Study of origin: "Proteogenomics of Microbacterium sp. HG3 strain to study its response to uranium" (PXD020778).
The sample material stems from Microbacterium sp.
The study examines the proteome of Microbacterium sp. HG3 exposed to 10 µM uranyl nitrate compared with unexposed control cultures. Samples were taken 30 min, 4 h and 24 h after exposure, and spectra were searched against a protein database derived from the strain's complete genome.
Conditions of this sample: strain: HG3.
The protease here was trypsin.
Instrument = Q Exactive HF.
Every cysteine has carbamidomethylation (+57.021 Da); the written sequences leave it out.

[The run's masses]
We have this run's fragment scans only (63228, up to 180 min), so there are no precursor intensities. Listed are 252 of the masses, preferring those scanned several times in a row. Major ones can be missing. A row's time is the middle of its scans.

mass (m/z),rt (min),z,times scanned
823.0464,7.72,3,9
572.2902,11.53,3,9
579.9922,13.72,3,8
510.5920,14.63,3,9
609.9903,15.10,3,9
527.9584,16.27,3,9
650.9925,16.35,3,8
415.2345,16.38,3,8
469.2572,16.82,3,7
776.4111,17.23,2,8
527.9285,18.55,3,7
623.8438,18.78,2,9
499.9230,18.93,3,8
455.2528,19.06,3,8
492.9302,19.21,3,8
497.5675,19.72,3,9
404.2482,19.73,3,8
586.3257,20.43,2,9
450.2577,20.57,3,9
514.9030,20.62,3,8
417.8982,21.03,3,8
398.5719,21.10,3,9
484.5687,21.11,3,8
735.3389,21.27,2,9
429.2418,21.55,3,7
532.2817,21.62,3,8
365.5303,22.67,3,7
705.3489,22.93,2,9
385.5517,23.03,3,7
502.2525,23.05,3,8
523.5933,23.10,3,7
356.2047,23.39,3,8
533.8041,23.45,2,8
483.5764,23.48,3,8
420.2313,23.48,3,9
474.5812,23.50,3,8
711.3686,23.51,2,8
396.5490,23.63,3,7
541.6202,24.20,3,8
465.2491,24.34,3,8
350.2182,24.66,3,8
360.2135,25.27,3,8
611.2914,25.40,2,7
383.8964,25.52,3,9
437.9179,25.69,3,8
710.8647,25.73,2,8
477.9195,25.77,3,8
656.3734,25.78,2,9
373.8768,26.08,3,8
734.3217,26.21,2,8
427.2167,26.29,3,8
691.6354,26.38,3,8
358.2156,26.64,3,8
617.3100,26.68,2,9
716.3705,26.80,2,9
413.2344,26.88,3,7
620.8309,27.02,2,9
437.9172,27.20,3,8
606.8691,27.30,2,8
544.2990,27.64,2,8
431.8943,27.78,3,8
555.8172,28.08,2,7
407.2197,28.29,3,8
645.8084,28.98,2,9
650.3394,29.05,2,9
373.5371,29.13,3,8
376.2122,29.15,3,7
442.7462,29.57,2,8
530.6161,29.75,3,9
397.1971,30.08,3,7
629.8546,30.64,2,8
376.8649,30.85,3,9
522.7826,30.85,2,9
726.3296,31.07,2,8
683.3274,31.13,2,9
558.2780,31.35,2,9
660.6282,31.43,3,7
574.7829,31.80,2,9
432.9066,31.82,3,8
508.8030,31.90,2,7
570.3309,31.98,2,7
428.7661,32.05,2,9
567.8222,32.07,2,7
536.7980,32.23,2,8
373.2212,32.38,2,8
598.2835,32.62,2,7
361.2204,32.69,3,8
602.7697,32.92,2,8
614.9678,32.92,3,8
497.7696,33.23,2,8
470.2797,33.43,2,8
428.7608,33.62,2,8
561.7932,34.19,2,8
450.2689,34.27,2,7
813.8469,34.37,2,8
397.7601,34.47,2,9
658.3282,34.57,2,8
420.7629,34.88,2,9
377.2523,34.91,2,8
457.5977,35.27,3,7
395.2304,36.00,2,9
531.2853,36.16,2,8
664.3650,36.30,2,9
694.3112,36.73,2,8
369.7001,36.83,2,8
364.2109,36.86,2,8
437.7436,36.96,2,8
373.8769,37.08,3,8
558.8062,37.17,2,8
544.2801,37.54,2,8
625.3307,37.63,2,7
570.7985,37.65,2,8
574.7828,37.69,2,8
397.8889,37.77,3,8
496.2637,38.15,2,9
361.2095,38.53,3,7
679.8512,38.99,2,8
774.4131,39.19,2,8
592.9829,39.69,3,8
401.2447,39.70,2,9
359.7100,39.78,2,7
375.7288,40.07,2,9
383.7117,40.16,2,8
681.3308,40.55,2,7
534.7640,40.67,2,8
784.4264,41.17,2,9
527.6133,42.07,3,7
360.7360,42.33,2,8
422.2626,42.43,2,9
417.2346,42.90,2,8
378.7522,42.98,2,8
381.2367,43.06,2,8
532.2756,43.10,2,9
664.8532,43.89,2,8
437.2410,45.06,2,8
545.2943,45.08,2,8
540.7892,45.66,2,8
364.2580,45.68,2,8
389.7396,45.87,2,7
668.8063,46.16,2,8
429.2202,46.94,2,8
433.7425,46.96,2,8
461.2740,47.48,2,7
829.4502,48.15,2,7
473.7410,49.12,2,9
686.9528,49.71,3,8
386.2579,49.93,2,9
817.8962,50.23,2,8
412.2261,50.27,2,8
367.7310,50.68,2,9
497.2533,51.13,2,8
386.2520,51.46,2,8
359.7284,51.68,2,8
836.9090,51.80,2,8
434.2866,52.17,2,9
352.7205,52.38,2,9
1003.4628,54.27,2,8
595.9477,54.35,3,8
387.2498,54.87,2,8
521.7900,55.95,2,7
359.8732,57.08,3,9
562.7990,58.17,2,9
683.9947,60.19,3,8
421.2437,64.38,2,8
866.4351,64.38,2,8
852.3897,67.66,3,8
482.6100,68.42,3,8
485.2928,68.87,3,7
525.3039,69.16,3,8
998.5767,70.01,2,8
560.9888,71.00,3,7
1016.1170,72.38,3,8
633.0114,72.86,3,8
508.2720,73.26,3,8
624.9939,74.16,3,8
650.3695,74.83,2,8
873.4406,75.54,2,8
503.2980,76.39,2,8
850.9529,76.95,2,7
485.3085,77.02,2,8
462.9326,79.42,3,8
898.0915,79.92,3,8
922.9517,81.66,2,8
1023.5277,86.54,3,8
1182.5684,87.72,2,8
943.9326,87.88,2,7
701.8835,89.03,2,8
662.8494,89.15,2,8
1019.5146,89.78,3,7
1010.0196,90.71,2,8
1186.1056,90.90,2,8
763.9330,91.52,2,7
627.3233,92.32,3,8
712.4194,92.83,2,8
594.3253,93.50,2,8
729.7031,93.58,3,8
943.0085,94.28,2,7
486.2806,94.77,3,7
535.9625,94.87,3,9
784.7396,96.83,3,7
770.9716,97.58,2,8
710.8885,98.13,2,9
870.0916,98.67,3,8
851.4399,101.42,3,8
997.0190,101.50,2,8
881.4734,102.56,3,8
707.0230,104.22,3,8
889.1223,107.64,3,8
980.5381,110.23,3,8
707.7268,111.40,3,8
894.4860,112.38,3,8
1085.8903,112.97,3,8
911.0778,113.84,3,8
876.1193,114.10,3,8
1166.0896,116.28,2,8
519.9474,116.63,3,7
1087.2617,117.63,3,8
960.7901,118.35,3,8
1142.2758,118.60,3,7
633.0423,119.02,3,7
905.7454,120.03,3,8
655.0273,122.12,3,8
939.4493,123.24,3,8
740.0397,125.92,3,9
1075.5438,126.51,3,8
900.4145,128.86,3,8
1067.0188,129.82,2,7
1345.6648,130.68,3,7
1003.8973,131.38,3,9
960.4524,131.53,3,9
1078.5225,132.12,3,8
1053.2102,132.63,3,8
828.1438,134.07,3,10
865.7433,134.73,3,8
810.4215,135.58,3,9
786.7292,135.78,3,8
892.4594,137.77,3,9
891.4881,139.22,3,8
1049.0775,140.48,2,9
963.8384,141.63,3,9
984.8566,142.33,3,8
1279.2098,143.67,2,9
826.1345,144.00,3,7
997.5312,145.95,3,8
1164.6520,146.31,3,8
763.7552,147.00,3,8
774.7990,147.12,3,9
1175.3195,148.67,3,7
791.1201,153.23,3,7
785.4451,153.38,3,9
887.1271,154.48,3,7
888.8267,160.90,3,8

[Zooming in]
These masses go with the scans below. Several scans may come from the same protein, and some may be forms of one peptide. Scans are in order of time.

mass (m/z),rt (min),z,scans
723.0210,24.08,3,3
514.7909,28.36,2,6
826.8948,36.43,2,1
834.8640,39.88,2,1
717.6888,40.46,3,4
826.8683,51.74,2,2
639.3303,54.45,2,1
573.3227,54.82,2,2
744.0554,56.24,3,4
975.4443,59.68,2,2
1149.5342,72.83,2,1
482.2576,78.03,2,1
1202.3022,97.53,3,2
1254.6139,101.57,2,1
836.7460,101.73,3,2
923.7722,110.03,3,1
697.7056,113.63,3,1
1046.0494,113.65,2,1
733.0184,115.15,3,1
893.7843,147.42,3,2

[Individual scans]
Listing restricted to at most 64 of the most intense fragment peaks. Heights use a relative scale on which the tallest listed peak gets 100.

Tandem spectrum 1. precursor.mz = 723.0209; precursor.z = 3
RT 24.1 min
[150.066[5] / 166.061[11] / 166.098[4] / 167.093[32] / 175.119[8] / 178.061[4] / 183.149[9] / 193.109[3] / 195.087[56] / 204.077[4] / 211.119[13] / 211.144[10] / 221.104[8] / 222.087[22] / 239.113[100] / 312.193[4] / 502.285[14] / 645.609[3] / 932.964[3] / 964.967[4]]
Leading candidate: THPLTPAAAWTQM(ox)QDGNRR
Probability correct: 60%
Peak annotations:
- 175.119: y1 +R
- 502.285: y4 +GNR
- 964.967: y17^2
- 239.113: b2 +TH
- 221.104: b2-H2O
- 211.119: a2
- 183.149: int. PL-CO
- 211.144: int. PL
- 312.193: int. PLT

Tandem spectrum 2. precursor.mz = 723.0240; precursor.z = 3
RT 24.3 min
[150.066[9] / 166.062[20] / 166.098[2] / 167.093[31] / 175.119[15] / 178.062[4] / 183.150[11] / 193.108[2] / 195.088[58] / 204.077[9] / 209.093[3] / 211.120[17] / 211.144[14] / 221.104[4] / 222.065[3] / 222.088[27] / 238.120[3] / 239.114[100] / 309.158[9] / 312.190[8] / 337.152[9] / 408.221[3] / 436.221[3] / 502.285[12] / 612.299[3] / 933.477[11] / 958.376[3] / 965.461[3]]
Leading candidate: THPLTPAAAWTQM(ox)QDGNRR
Probability correct: 60%
Peak annotations:
- 175.119: y1 +R
- 502.285: y4 +GNR
- 309.158: y5^2 +D
- 239.114: b2 +TH
- 221.104: b2-H2O
- 211.120: a2
- 312.190: int. PLT

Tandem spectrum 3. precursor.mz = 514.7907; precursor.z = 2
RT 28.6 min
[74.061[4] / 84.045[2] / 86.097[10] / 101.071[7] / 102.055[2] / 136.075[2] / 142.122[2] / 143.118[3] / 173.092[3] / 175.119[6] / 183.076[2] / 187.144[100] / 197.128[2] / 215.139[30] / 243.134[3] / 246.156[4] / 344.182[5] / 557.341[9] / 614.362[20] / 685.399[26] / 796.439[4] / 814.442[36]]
Leading candidate: TLEAGPTLAR
Probability correct: 99%
Peak annotations:
- 175.119: y1 +R
- 246.156: y2 +A
- 557.341: y5 +PTL
- 614.362: y6 +G
- 685.399: y7 +A
- 814.442: y8 +E
- 215.139: b2 +TL
- 344.182: b3 +E
- 796.439: y8-H2O
- 197.128: b2-H2O
- 74.061: a1
- 187.144: a2
- 243.134: int. LE
- 84.045: E-H2O immonium
- 86.097: L/I immonium
- 102.055: E immonium

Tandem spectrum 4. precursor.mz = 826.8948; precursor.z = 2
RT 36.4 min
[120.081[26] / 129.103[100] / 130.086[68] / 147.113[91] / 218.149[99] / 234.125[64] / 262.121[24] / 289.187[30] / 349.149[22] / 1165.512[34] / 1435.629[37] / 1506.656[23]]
Leading candidate: NFSAEEREAMQAAAK
Probability correct: 90%
Peak annotations:
- 147.113: y1 +K
- 218.149: y2 +A
- 289.187: y3 +A
- 262.121: b2 +NF
- 349.149: b3 +S
- 1165.512: b10
- 1435.629: b13 +QAA
- 1506.656: b14 +A
- 129.103: y1-H2O
- 130.086: y1-NH3
- 234.125: a2
- 120.081: F immonium

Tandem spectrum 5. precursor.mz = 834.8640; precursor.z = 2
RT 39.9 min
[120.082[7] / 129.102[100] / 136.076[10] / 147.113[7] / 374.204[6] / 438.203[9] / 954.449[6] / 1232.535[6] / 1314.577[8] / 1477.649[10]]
Leading candidate: KYEDDFSAGAFSGM(ox)K
Probability correct: 60%
Peak annotations:
- 147.113: y1 +K
- 438.203: y4 +SGM(ox)
- 129.102: y1-H2O
- 374.204: y4-CH4SO
- 120.082: F immonium
- 136.076: Y immonium

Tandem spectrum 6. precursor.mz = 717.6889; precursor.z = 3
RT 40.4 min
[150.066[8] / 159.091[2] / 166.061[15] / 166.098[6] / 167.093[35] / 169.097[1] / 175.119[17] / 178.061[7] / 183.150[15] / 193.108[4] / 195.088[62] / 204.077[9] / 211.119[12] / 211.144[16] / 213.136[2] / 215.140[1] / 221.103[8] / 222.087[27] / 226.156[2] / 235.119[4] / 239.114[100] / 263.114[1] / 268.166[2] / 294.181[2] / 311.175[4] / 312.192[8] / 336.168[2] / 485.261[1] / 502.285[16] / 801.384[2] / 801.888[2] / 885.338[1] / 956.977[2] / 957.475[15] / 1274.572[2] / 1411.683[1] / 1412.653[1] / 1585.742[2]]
Leading candidate: THPLTPAAAWTQMQDGNRR
Probability correct: 90%
Peak annotations:
- 175.119: y1 +R
- 502.285: y4 +GNR
- 801.384: y14^2
- 956.977: y17^2 +PLT
- 239.114: b2 +TH
- 336.168: b3 +P
- 485.261: y4-NH3
- 1274.572: y10-NH3
- 221.103: b2-H2O
- 211.119: a2
- 294.181: int. PLT-H2O
- 312.192: int. PLT
- 159.091: W immonium
- 801.888: y14^2 M+1

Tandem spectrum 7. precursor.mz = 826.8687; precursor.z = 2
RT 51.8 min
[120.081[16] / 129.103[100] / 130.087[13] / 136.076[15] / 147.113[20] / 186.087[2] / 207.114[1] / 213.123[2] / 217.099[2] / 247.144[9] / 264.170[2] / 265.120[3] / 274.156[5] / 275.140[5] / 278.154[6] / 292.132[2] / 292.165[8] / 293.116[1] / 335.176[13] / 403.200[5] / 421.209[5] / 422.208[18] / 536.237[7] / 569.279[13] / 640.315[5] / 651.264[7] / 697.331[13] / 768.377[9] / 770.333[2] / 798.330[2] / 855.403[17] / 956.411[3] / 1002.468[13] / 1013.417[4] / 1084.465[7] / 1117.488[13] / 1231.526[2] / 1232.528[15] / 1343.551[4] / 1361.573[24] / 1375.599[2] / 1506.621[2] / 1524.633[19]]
Leading candidate: KYEDDFSAGAFSGMK
Probability correct: 99%
Peak annotations:
- 147.113: y1 +K
- 278.154: y2 +M
- 335.176: y3 +G
- 422.208: y4 +S
- 569.279: y5 +F
- 640.315: y6 +A
- 697.331: y7 +G
- 768.377: y8 +A
- 855.403: y9 +S
- 1002.468: y10 +F
- 1117.488: y11 +D
- 1232.528: y12 +D
- 1361.573: y13 +E
- 1524.633: y14 +Y
- 292.165: b2 +KY
- 421.209: b3 +E
- 536.237: b4 +D
- 651.264: b5 +D
- 798.330: b6 +F
- 956.411: b8 +SA
- 1013.417: b9 +G
- 1084.465: b10 +A
- 1231.526: b11 +F
- 1375.599: b13 +SG
- 1506.621: b14 +M
- 129.103: y1-H2O
- 130.087: y1-NH3
- 1343.551: y13-H2O
- 274.156: b2-H2O
- 275.140: b2-NH3
- 403.200: b3-H2O
- 264.170: a2
- 770.333: a6
- 265.120: int. YE-CO
- 292.132: int. FSG
- 293.116: int. YE
- 120.081: F immonium
- 136.076: Y immonium

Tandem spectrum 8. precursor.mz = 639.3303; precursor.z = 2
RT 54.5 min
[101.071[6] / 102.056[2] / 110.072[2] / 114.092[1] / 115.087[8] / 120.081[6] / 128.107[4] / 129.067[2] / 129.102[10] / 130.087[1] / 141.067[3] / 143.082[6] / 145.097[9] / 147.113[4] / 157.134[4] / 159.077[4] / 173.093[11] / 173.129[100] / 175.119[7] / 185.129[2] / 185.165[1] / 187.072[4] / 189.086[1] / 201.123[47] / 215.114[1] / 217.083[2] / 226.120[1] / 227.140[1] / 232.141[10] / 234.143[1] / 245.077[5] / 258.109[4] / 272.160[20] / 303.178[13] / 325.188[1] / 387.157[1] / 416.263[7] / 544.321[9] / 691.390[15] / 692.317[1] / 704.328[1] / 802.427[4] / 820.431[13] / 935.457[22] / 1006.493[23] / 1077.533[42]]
Leading candidate: SIAADEFQIAGR
Probability correct: 99%
Peak annotations:
- 175.119: y1 +R
- 232.141: y2 +G
- 303.178: y3 +A
- 416.263: y4 +I
- 544.321: y5 +Q
- 691.390: y6 +F
- 820.431: y7 +E
- 935.457: y8 +D
- 1006.493: y9 +A
- 1077.533: y10 +A
- 201.123: b2 +SI
- 272.160: b3 +A
- 215.114: y2-NH3
- 802.427: y7-H2O
- 325.188: b4-H2O
- 173.129: a2
- 115.087: int. AA-CO
- 129.067: int. AG
- 143.082: int. AA
- 157.134: int. IA-CO
- 159.077: int. AD-CO
- 185.129: int. IA
- 187.072: int. AD
- 217.083: int. DE-CO
- 245.077: int. DE
- 258.109: int. AAD
- 101.071: Q immonium
- 102.056: E immonium
- 120.081: F immonium

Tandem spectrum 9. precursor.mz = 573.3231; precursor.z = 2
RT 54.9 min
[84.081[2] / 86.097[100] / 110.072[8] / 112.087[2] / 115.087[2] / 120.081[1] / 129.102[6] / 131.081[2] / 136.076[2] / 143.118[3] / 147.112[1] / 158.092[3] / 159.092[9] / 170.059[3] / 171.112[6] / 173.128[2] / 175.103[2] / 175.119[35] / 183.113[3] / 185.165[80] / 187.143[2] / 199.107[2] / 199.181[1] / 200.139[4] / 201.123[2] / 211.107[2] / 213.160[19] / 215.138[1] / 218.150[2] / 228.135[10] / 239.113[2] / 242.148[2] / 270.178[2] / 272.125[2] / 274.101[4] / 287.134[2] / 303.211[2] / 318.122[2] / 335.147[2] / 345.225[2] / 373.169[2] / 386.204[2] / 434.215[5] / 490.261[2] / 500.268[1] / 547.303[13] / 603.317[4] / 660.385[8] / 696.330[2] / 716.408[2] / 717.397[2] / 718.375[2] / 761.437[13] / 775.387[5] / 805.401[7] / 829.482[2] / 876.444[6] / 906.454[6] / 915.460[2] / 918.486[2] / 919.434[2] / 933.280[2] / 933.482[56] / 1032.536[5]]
Leading candidate: LVGDTILVCR
Probability correct: 99%
Peak annotations:
- 175.119: y1 +R
- 335.147: y2 +C
- 434.215: y3 +V
- 547.303: y4 +L
- 660.385: y5 +I
- 761.437: y6 +T
- 876.444: y7 +D
- 933.482: y8 +G
- 1032.536: y9 +V
- 213.160: b2 +LV
- 270.178: b3 +G
- 158.092: y1-NH3
- 318.122: y2-NH3
- 915.460: y8-H2O
- 185.165: a2
- 187.143: int. TI-CO
- 215.138: int. TI
- 272.125: int. VGD
- 274.101: int. GDT
- 373.169: int. VGDT
- 86.097: L/I immonium
- 112.087: R-NH3 immonium

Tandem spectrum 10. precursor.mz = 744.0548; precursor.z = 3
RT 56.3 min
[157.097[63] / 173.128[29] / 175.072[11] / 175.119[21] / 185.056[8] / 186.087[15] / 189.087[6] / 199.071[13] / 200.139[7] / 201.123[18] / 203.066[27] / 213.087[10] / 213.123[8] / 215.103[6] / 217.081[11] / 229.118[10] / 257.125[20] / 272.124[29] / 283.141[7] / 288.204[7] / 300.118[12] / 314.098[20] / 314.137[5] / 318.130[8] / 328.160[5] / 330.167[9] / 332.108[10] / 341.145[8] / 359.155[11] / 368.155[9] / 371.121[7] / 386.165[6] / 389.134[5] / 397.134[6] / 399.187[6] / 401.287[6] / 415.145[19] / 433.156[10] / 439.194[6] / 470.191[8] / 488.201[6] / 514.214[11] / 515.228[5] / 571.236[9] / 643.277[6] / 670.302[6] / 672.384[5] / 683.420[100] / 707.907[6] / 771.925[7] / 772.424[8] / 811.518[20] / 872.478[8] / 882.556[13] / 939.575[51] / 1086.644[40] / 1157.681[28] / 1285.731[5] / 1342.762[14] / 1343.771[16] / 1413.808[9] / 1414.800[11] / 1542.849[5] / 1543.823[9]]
Leading candidate: GVDSETVEAGQAFGAKPGQILR
Probability correct: 99%
Peak annotations:
- 175.119: y1 +R
- 288.204: y2 +L
- 401.287: y3 +I
- 683.420: y6 +PGQ
- 811.518: y7 +K
- 882.556: y8 +A
- 939.575: y9 +G
- 1086.644: y10 +F
- 1157.681: y11 +A
- 1285.731: y12 +Q
- 1342.762: y13 +G
- 1413.808: y14 +A
- 1542.849: y15 +E
- 771.925: y15^2
- 157.097: b2 +GV
- 272.124: b3 +D
- 359.155: b4 +S
- 488.201: b5 +E
- 341.145: b4-H2O
- 470.191: b5-H2O
- 571.236: b6-H2O
- 670.302: b7-H2O
- 173.128: int. TV-CO
- 175.072: int. DS-CO
- 185.056: int. DS-H2O
- 186.087: int. GQ
- 189.087: int. SE-CO
- 199.071: int. SE-H2O
- 200.139: int. AK
- 201.123: int. TV
- 203.066: int. DS
- 215.103: int. VD
- 217.081: int. SE
- 229.118: int. VE
- 257.125: int. AGQ
- 283.141: int. PGQ
- 300.118: int. SET-H2O
- 314.098: int. DSE-H2O
- 318.130: int. SET
- 328.160: int. AGQA
- 330.167: int. ETV
- 332.108: int. DSE
- 386.165: int. EAGQ
- 433.156: int. DSET
- 772.424: y15^2 M+1
- 1343.771: y13 M+1
- 1414.800: y14 M+1

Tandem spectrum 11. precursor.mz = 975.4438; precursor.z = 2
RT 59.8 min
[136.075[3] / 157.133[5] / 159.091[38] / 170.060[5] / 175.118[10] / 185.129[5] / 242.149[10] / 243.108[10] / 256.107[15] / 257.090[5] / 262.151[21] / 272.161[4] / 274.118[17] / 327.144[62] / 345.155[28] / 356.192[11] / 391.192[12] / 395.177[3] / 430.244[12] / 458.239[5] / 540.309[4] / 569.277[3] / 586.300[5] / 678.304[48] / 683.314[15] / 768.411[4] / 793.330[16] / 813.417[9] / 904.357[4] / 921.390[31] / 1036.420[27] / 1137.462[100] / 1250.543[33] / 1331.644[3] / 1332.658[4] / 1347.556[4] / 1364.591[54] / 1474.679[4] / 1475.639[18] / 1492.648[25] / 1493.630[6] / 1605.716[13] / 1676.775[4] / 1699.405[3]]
Leading candidate: WSALQNITDQDGTEESR
Probability correct: 99%
Peak annotations:
- 175.118: y1 +R
- 262.151: y2 +S
- 391.192: y3 +E
- 678.304: y6 +GTE
- 793.330: y7 +D
- 921.390: y8 +Q
- 1036.420: y9 +D
- 1137.462: y10 +T
- 1250.543: y11 +I
- 1364.591: y12 +N
- 1492.648: y13 +Q
- 1676.775: y15 +AL
- 274.118: b2 +WS
- 345.155: b3 +A
- 458.239: b4 +L
- 586.300: b5 +Q
- 813.417: b7 +NI
- 904.357: y8-NH3
- 1347.556: y12-NH3
- 256.107: b2-H2O
- 327.144: b3-H2O
- 569.277: b5-NH3
- 683.314: b6-NH3
- 430.244: a4
- 157.133: int. AL-CO
- 185.129: int. AL
- 242.149: int. LQ
- 243.108: int. QN
- 272.161: int. SAL
- 356.192: int. LQN
- 159.091: W immonium

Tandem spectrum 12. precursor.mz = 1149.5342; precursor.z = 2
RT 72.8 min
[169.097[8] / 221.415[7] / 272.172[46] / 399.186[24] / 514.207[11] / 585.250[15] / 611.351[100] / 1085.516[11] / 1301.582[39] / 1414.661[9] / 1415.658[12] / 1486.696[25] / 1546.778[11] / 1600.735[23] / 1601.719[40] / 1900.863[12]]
Leading candidate: APTEADIDAITDACQDPEIPR
Probability correct: 90%
Peak annotations:
- 272.172: y2 +PR
- 611.351: y5 +PEI
- 1085.516: y9
- 1301.582: y11 +TD
- 1414.661: y12 +I
- 1600.735: y14 +DA
- 169.097: b2 +AP
- 399.186: b4 +TE
- 585.250: b6 +AD
- 1415.658: y12 M+1

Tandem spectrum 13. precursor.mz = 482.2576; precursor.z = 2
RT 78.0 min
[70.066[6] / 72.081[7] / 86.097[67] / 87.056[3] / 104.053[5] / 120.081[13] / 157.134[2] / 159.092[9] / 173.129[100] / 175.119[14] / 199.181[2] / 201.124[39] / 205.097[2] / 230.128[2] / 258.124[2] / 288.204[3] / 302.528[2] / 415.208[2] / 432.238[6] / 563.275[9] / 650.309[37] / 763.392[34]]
Leading candidate: SLLSMWAR
Probability correct: 99%
Peak annotations:
- 175.119: y1 +R
- 432.238: y3 +WA
- 563.275: y4 +M
- 650.309: y5 +S
- 763.392: y6 +L
- 201.124: b2 +SL
- 415.208: y3-NH3
- 173.129: a2
- 230.128: int. WA-CO
- 258.124: int. WA
- 86.097: L/I immonium
- 104.053: M immonium
- 159.092: W immonium

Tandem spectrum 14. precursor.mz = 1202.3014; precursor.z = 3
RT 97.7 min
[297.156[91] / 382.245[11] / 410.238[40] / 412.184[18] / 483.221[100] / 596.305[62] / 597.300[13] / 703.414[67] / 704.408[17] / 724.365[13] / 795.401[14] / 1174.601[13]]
Leading candidate: ADPQAIQATVDGLPSAVDRAPVNATNIVDSAGTVLR selected as M+2
Probability correct: 50%
Peak annotations:
- 703.414: y7
- 412.184: b4
- 483.221: b5 +A
- 596.305: b6 +I
- 724.365: b7 +Q
- 795.401: b8 +A
- 297.156: int. PQA
- 410.238: int. PQAI
- 597.300: int. PVNATN

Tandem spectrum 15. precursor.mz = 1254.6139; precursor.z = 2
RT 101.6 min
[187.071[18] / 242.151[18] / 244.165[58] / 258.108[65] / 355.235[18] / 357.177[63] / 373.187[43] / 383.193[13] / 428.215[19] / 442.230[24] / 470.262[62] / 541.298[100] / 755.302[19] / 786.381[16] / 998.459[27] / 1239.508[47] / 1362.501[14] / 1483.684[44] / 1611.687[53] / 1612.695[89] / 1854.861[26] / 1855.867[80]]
Leading candidate: DAAVLALPFQPVCQPDCPGLDPK
Probability correct: 90%
Peak annotations:
- 244.165: y2 +PK
- 786.381: y7
- 998.459: y9 +PD
- 1854.861: y16
- 187.071: b2 +DA
- 258.108: b3 +A
- 357.177: b4 +V
- 470.262: b5 +L
- 541.298: b6 +A
- 242.151: int. AAV
- 355.235: int. AAVL
- 373.187: int. PFQ
- 383.193: int. PGLD

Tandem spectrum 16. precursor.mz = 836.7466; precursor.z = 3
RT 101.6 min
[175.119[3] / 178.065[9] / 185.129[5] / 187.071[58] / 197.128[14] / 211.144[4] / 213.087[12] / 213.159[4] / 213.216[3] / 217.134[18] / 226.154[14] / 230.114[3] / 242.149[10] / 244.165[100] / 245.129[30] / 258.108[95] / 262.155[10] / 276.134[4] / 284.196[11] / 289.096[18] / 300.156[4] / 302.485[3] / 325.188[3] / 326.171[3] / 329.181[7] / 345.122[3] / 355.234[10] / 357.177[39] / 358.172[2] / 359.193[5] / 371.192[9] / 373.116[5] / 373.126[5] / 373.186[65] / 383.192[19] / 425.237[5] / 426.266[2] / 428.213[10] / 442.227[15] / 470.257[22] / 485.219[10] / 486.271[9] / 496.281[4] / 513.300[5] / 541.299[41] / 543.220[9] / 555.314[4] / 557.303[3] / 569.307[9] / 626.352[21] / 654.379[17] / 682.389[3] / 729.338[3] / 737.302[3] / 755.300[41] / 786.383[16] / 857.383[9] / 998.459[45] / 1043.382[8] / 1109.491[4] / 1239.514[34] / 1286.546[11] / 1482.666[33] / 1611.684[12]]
Same neutral mass as scan 15, at another charge and at about the same time. Shared peaks include scan 15's b2, b3, b4, b5, b6, y2, y7 and y9.
Leading candidate: DAAVLALPFQPVCQPDCPGLDPK
Probability correct: 99%
Peak annotations:
- 244.165: y2 +PK
- 359.193: y3 +D
- 626.352: y6 +PGL
- 786.383: y7 +C
- 998.459: y9 +PD
- 1286.546: y11 +CQ
- 1482.666: y13 +PV
- 187.071: b2 +DA
- 258.108: b3 +A
- 357.177: b4 +V
- 470.257: b5 +L
- 541.299: b6 +A
- 654.379: b7 +L
- 226.154: y2-H2O
- 1109.491: y10-NH3
- 230.114: a3
- 329.181: a4
- 513.300: a6
- 185.129: int. LA
- 197.128: int. PV
- 211.144: int. LP
- 213.087: int. PD
- 213.159: int. VL
- 217.134: int. PF-CO
- 242.149: int. AAV
- 245.129: int. PF
- 276.134: int. FQ
- 284.196: int. AVL
- 289.096: int. CQ
- 325.188: int. QPV
- 326.171: int. LDP
- 355.234: int. AAVL
- 373.116: int. PDC
- 373.186: int. PFQ
- 383.192: int. PGLD
- 485.219: int. QPVC
- 486.271: int. LPFQ
- 569.307: int. PFQPV
- 729.338: int. PFQPVC

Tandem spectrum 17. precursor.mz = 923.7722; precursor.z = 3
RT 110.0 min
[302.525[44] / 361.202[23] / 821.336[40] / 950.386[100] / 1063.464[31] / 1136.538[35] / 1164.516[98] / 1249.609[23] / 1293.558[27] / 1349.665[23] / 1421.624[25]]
Leading candidate: EDDARHEIVAIVQETIESDEEWR
Probability correct: 90%
Peak annotations:
- 361.202: y2 +WR
- 821.336: y6
- 950.386: y7 +E
- 1063.464: y8 +I
- 1164.516: y9 +T
- 1293.558: y10 +E
- 1421.624: y11 +Q
- 1136.538: b10
- 1249.609: b11 +I

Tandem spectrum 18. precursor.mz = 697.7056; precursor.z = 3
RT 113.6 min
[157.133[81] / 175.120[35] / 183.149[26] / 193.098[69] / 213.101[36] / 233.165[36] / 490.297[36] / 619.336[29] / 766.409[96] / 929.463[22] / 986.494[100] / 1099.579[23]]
Leading candidate: FLGQAAYLQLGYFETLTR
Probability correct: 90%
Peak annotations:
- 175.120: y1 +R
- 490.297: y4 +TLT
- 619.336: y5 +E
- 766.409: y6 +F
- 929.463: y7 +Y
- 986.494: y8 +G
- 1099.579: y9 +L
- 233.165: a2

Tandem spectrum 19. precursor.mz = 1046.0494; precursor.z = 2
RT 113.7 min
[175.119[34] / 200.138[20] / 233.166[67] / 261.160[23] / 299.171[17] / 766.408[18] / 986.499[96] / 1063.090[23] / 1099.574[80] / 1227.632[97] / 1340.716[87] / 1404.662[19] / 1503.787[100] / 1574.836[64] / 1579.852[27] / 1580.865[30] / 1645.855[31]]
Same neutral mass as scan 18, at another charge and at about the same time. The peaks in common include scan 18's y1, y6, y8 and y9.
Leading candidate: FLGQAAYLQLGYFETLTR
Probability correct: 99%
Peak annotations:
- 175.119: y1 +R
- 766.408: y6
- 986.499: y8 +GY
- 1099.574: y9 +L
- 1227.632: y10 +Q
- 1340.716: y11 +L
- 1503.787: y12 +Y
- 1574.836: y13 +A
- 1645.855: y14 +A
- 261.160: b2 +FL
- 233.166: a2
- 299.171: int. LGQ

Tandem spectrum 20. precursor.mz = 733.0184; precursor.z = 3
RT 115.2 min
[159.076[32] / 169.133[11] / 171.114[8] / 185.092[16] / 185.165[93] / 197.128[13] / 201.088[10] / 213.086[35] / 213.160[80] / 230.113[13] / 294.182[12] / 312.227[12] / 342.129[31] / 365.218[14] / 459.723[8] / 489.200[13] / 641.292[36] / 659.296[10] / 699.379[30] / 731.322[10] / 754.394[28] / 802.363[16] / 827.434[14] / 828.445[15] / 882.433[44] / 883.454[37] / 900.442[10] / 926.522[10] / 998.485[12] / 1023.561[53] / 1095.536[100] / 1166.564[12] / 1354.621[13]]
Leading candidate: TGAADAATIAGMAPDEFLEAFK
Probability correct: 99%
Peak annotations:
- 294.182: y2 +FK
- 365.218: y3 +A
- 883.454: y7
- 998.485: y8 +D
- 1095.536: y9 +P
- 1166.564: y10 +A
- 1354.621: y12 +GM
- 159.076: b2 +TG
- 230.113: b3 +A
- 659.296: b8
- 900.442: b11 +IAG
- 641.292: b8-H2O
- 882.433: b11-H2O
- 185.092: int. PD-CO
- 201.088: int. EA
- 213.086: int. PD
- 342.129: int. PDE
- 489.200: int. PDEF
- 731.322: int. PDEFLE

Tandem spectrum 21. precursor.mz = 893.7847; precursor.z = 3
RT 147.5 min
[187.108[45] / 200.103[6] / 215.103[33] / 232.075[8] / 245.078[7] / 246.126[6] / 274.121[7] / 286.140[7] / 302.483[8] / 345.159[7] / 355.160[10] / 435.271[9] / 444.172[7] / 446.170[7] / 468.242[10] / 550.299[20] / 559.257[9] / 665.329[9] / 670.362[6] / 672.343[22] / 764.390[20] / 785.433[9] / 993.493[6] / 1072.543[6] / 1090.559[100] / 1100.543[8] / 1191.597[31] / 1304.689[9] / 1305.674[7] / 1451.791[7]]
Leading candidate: DVACLLIDEAQFLTPTQVDDLFR
Probability correct: 99%
Peak annotations:
- 435.271: y3 +LFR
- 550.299: y4 +D
- 665.329: y5 +D
- 764.390: y6 +V
- 993.493: y8 +TQ
- 1090.559: y9 +P
- 1191.597: y10 +T
- 1304.689: y11 +L
- 215.103: b2 +DV
- 286.140: b3 +A
- 446.170: b4 +C
- 559.257: b5 +L
- 672.343: b6 +L
- 785.433: b7 +I
- 1100.543: b10 +DEA
- 1072.543: y9-H2O
- 187.108: a2
- 200.103: int. AQ
- 232.075: int. AC
- 245.078: int. DE
- 246.126: int. CL-CO
- 274.121: int. CL
- 345.159: int. ACL
- 444.172: int. DEAQ

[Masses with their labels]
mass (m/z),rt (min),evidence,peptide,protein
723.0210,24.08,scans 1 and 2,THPLTPAAAWTQM(ox)QDGNRR (uncertain),-
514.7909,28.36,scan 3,TLEAGPTLAR,-
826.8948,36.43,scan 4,NFSAEEREAMQAAAK,DUF1801 domain-containing protein (A0ACD4B5N1)
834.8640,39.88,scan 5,KYEDDFSAGAFSGM(ox)K (uncertain),-
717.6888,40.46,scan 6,THPLTPAAAWTQMQDGNRR,-
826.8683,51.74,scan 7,KYEDDFSAGAFSGMK,-
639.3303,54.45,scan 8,SIAADEFQIAGR,-
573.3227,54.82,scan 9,LVGDTILVCR,Ferritin-like domain-containing protein (A0ACD4B2P1)
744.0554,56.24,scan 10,GVDSETVEAGQAFGAKPGQILR,-
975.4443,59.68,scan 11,WSALQNITDQDGTEESR,DUF177 domain-containing protein (A0ACD4BAP4)
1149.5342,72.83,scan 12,APTEADIDAITDACQDPEIPR,-
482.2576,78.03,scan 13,SLLSMWAR,Ferritin-like domain-containing protein (A0ACD4B2P1)
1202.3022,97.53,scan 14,ADPQAIQATVDGLPSAVDRAPVNATNIVDSAGTVLR selected as M+2 (uncertain),-
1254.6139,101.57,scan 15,DAAVLALPFQPVCQPDCPGLDPK,DUF177 domain-containing protein (A0ACD4BAP4)
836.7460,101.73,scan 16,DAAVLALPFQPVCQPDCPGLDPK,DUF177 domain-containing protein (A0ACD4BAP4)
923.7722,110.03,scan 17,EDDARHEIVAIVQETIESDEEWR,Ferritin-like domain-containing protein (A0ACD4B2P1)
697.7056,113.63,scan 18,FLGQAAYLQLGYFETLTR,Ferritin-like domain-containing protein (A0ACD4B2P1)
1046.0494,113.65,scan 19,FLGQAAYLQLGYFETLTR,Ferritin-like domain-containing protein (A0ACD4B2P1)
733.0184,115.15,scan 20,TGAADAATIAGMAPDEFLEAFK,-
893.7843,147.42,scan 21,DVACLLIDEAQFLTPTQVDDLFR,-

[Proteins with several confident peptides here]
- Scans 9, 13, 17, 18 and 19: 4 peptides of Ferritin-like domain-containing protein (NMQ05_11680, A0ACD4B2P1, Microbacterium maritypicum). These scans cover residues 42-59, 159-189 and 191-200 of its 237 residues.
- Scans 11, 15 and 16: 2 peptides of DUF177 domain-containing protein (NMQ05_09805, A0ACD4BAP4, Microbacterium maritypicum). These scans cover residues 116-138 and 159-175 of its 182 residues.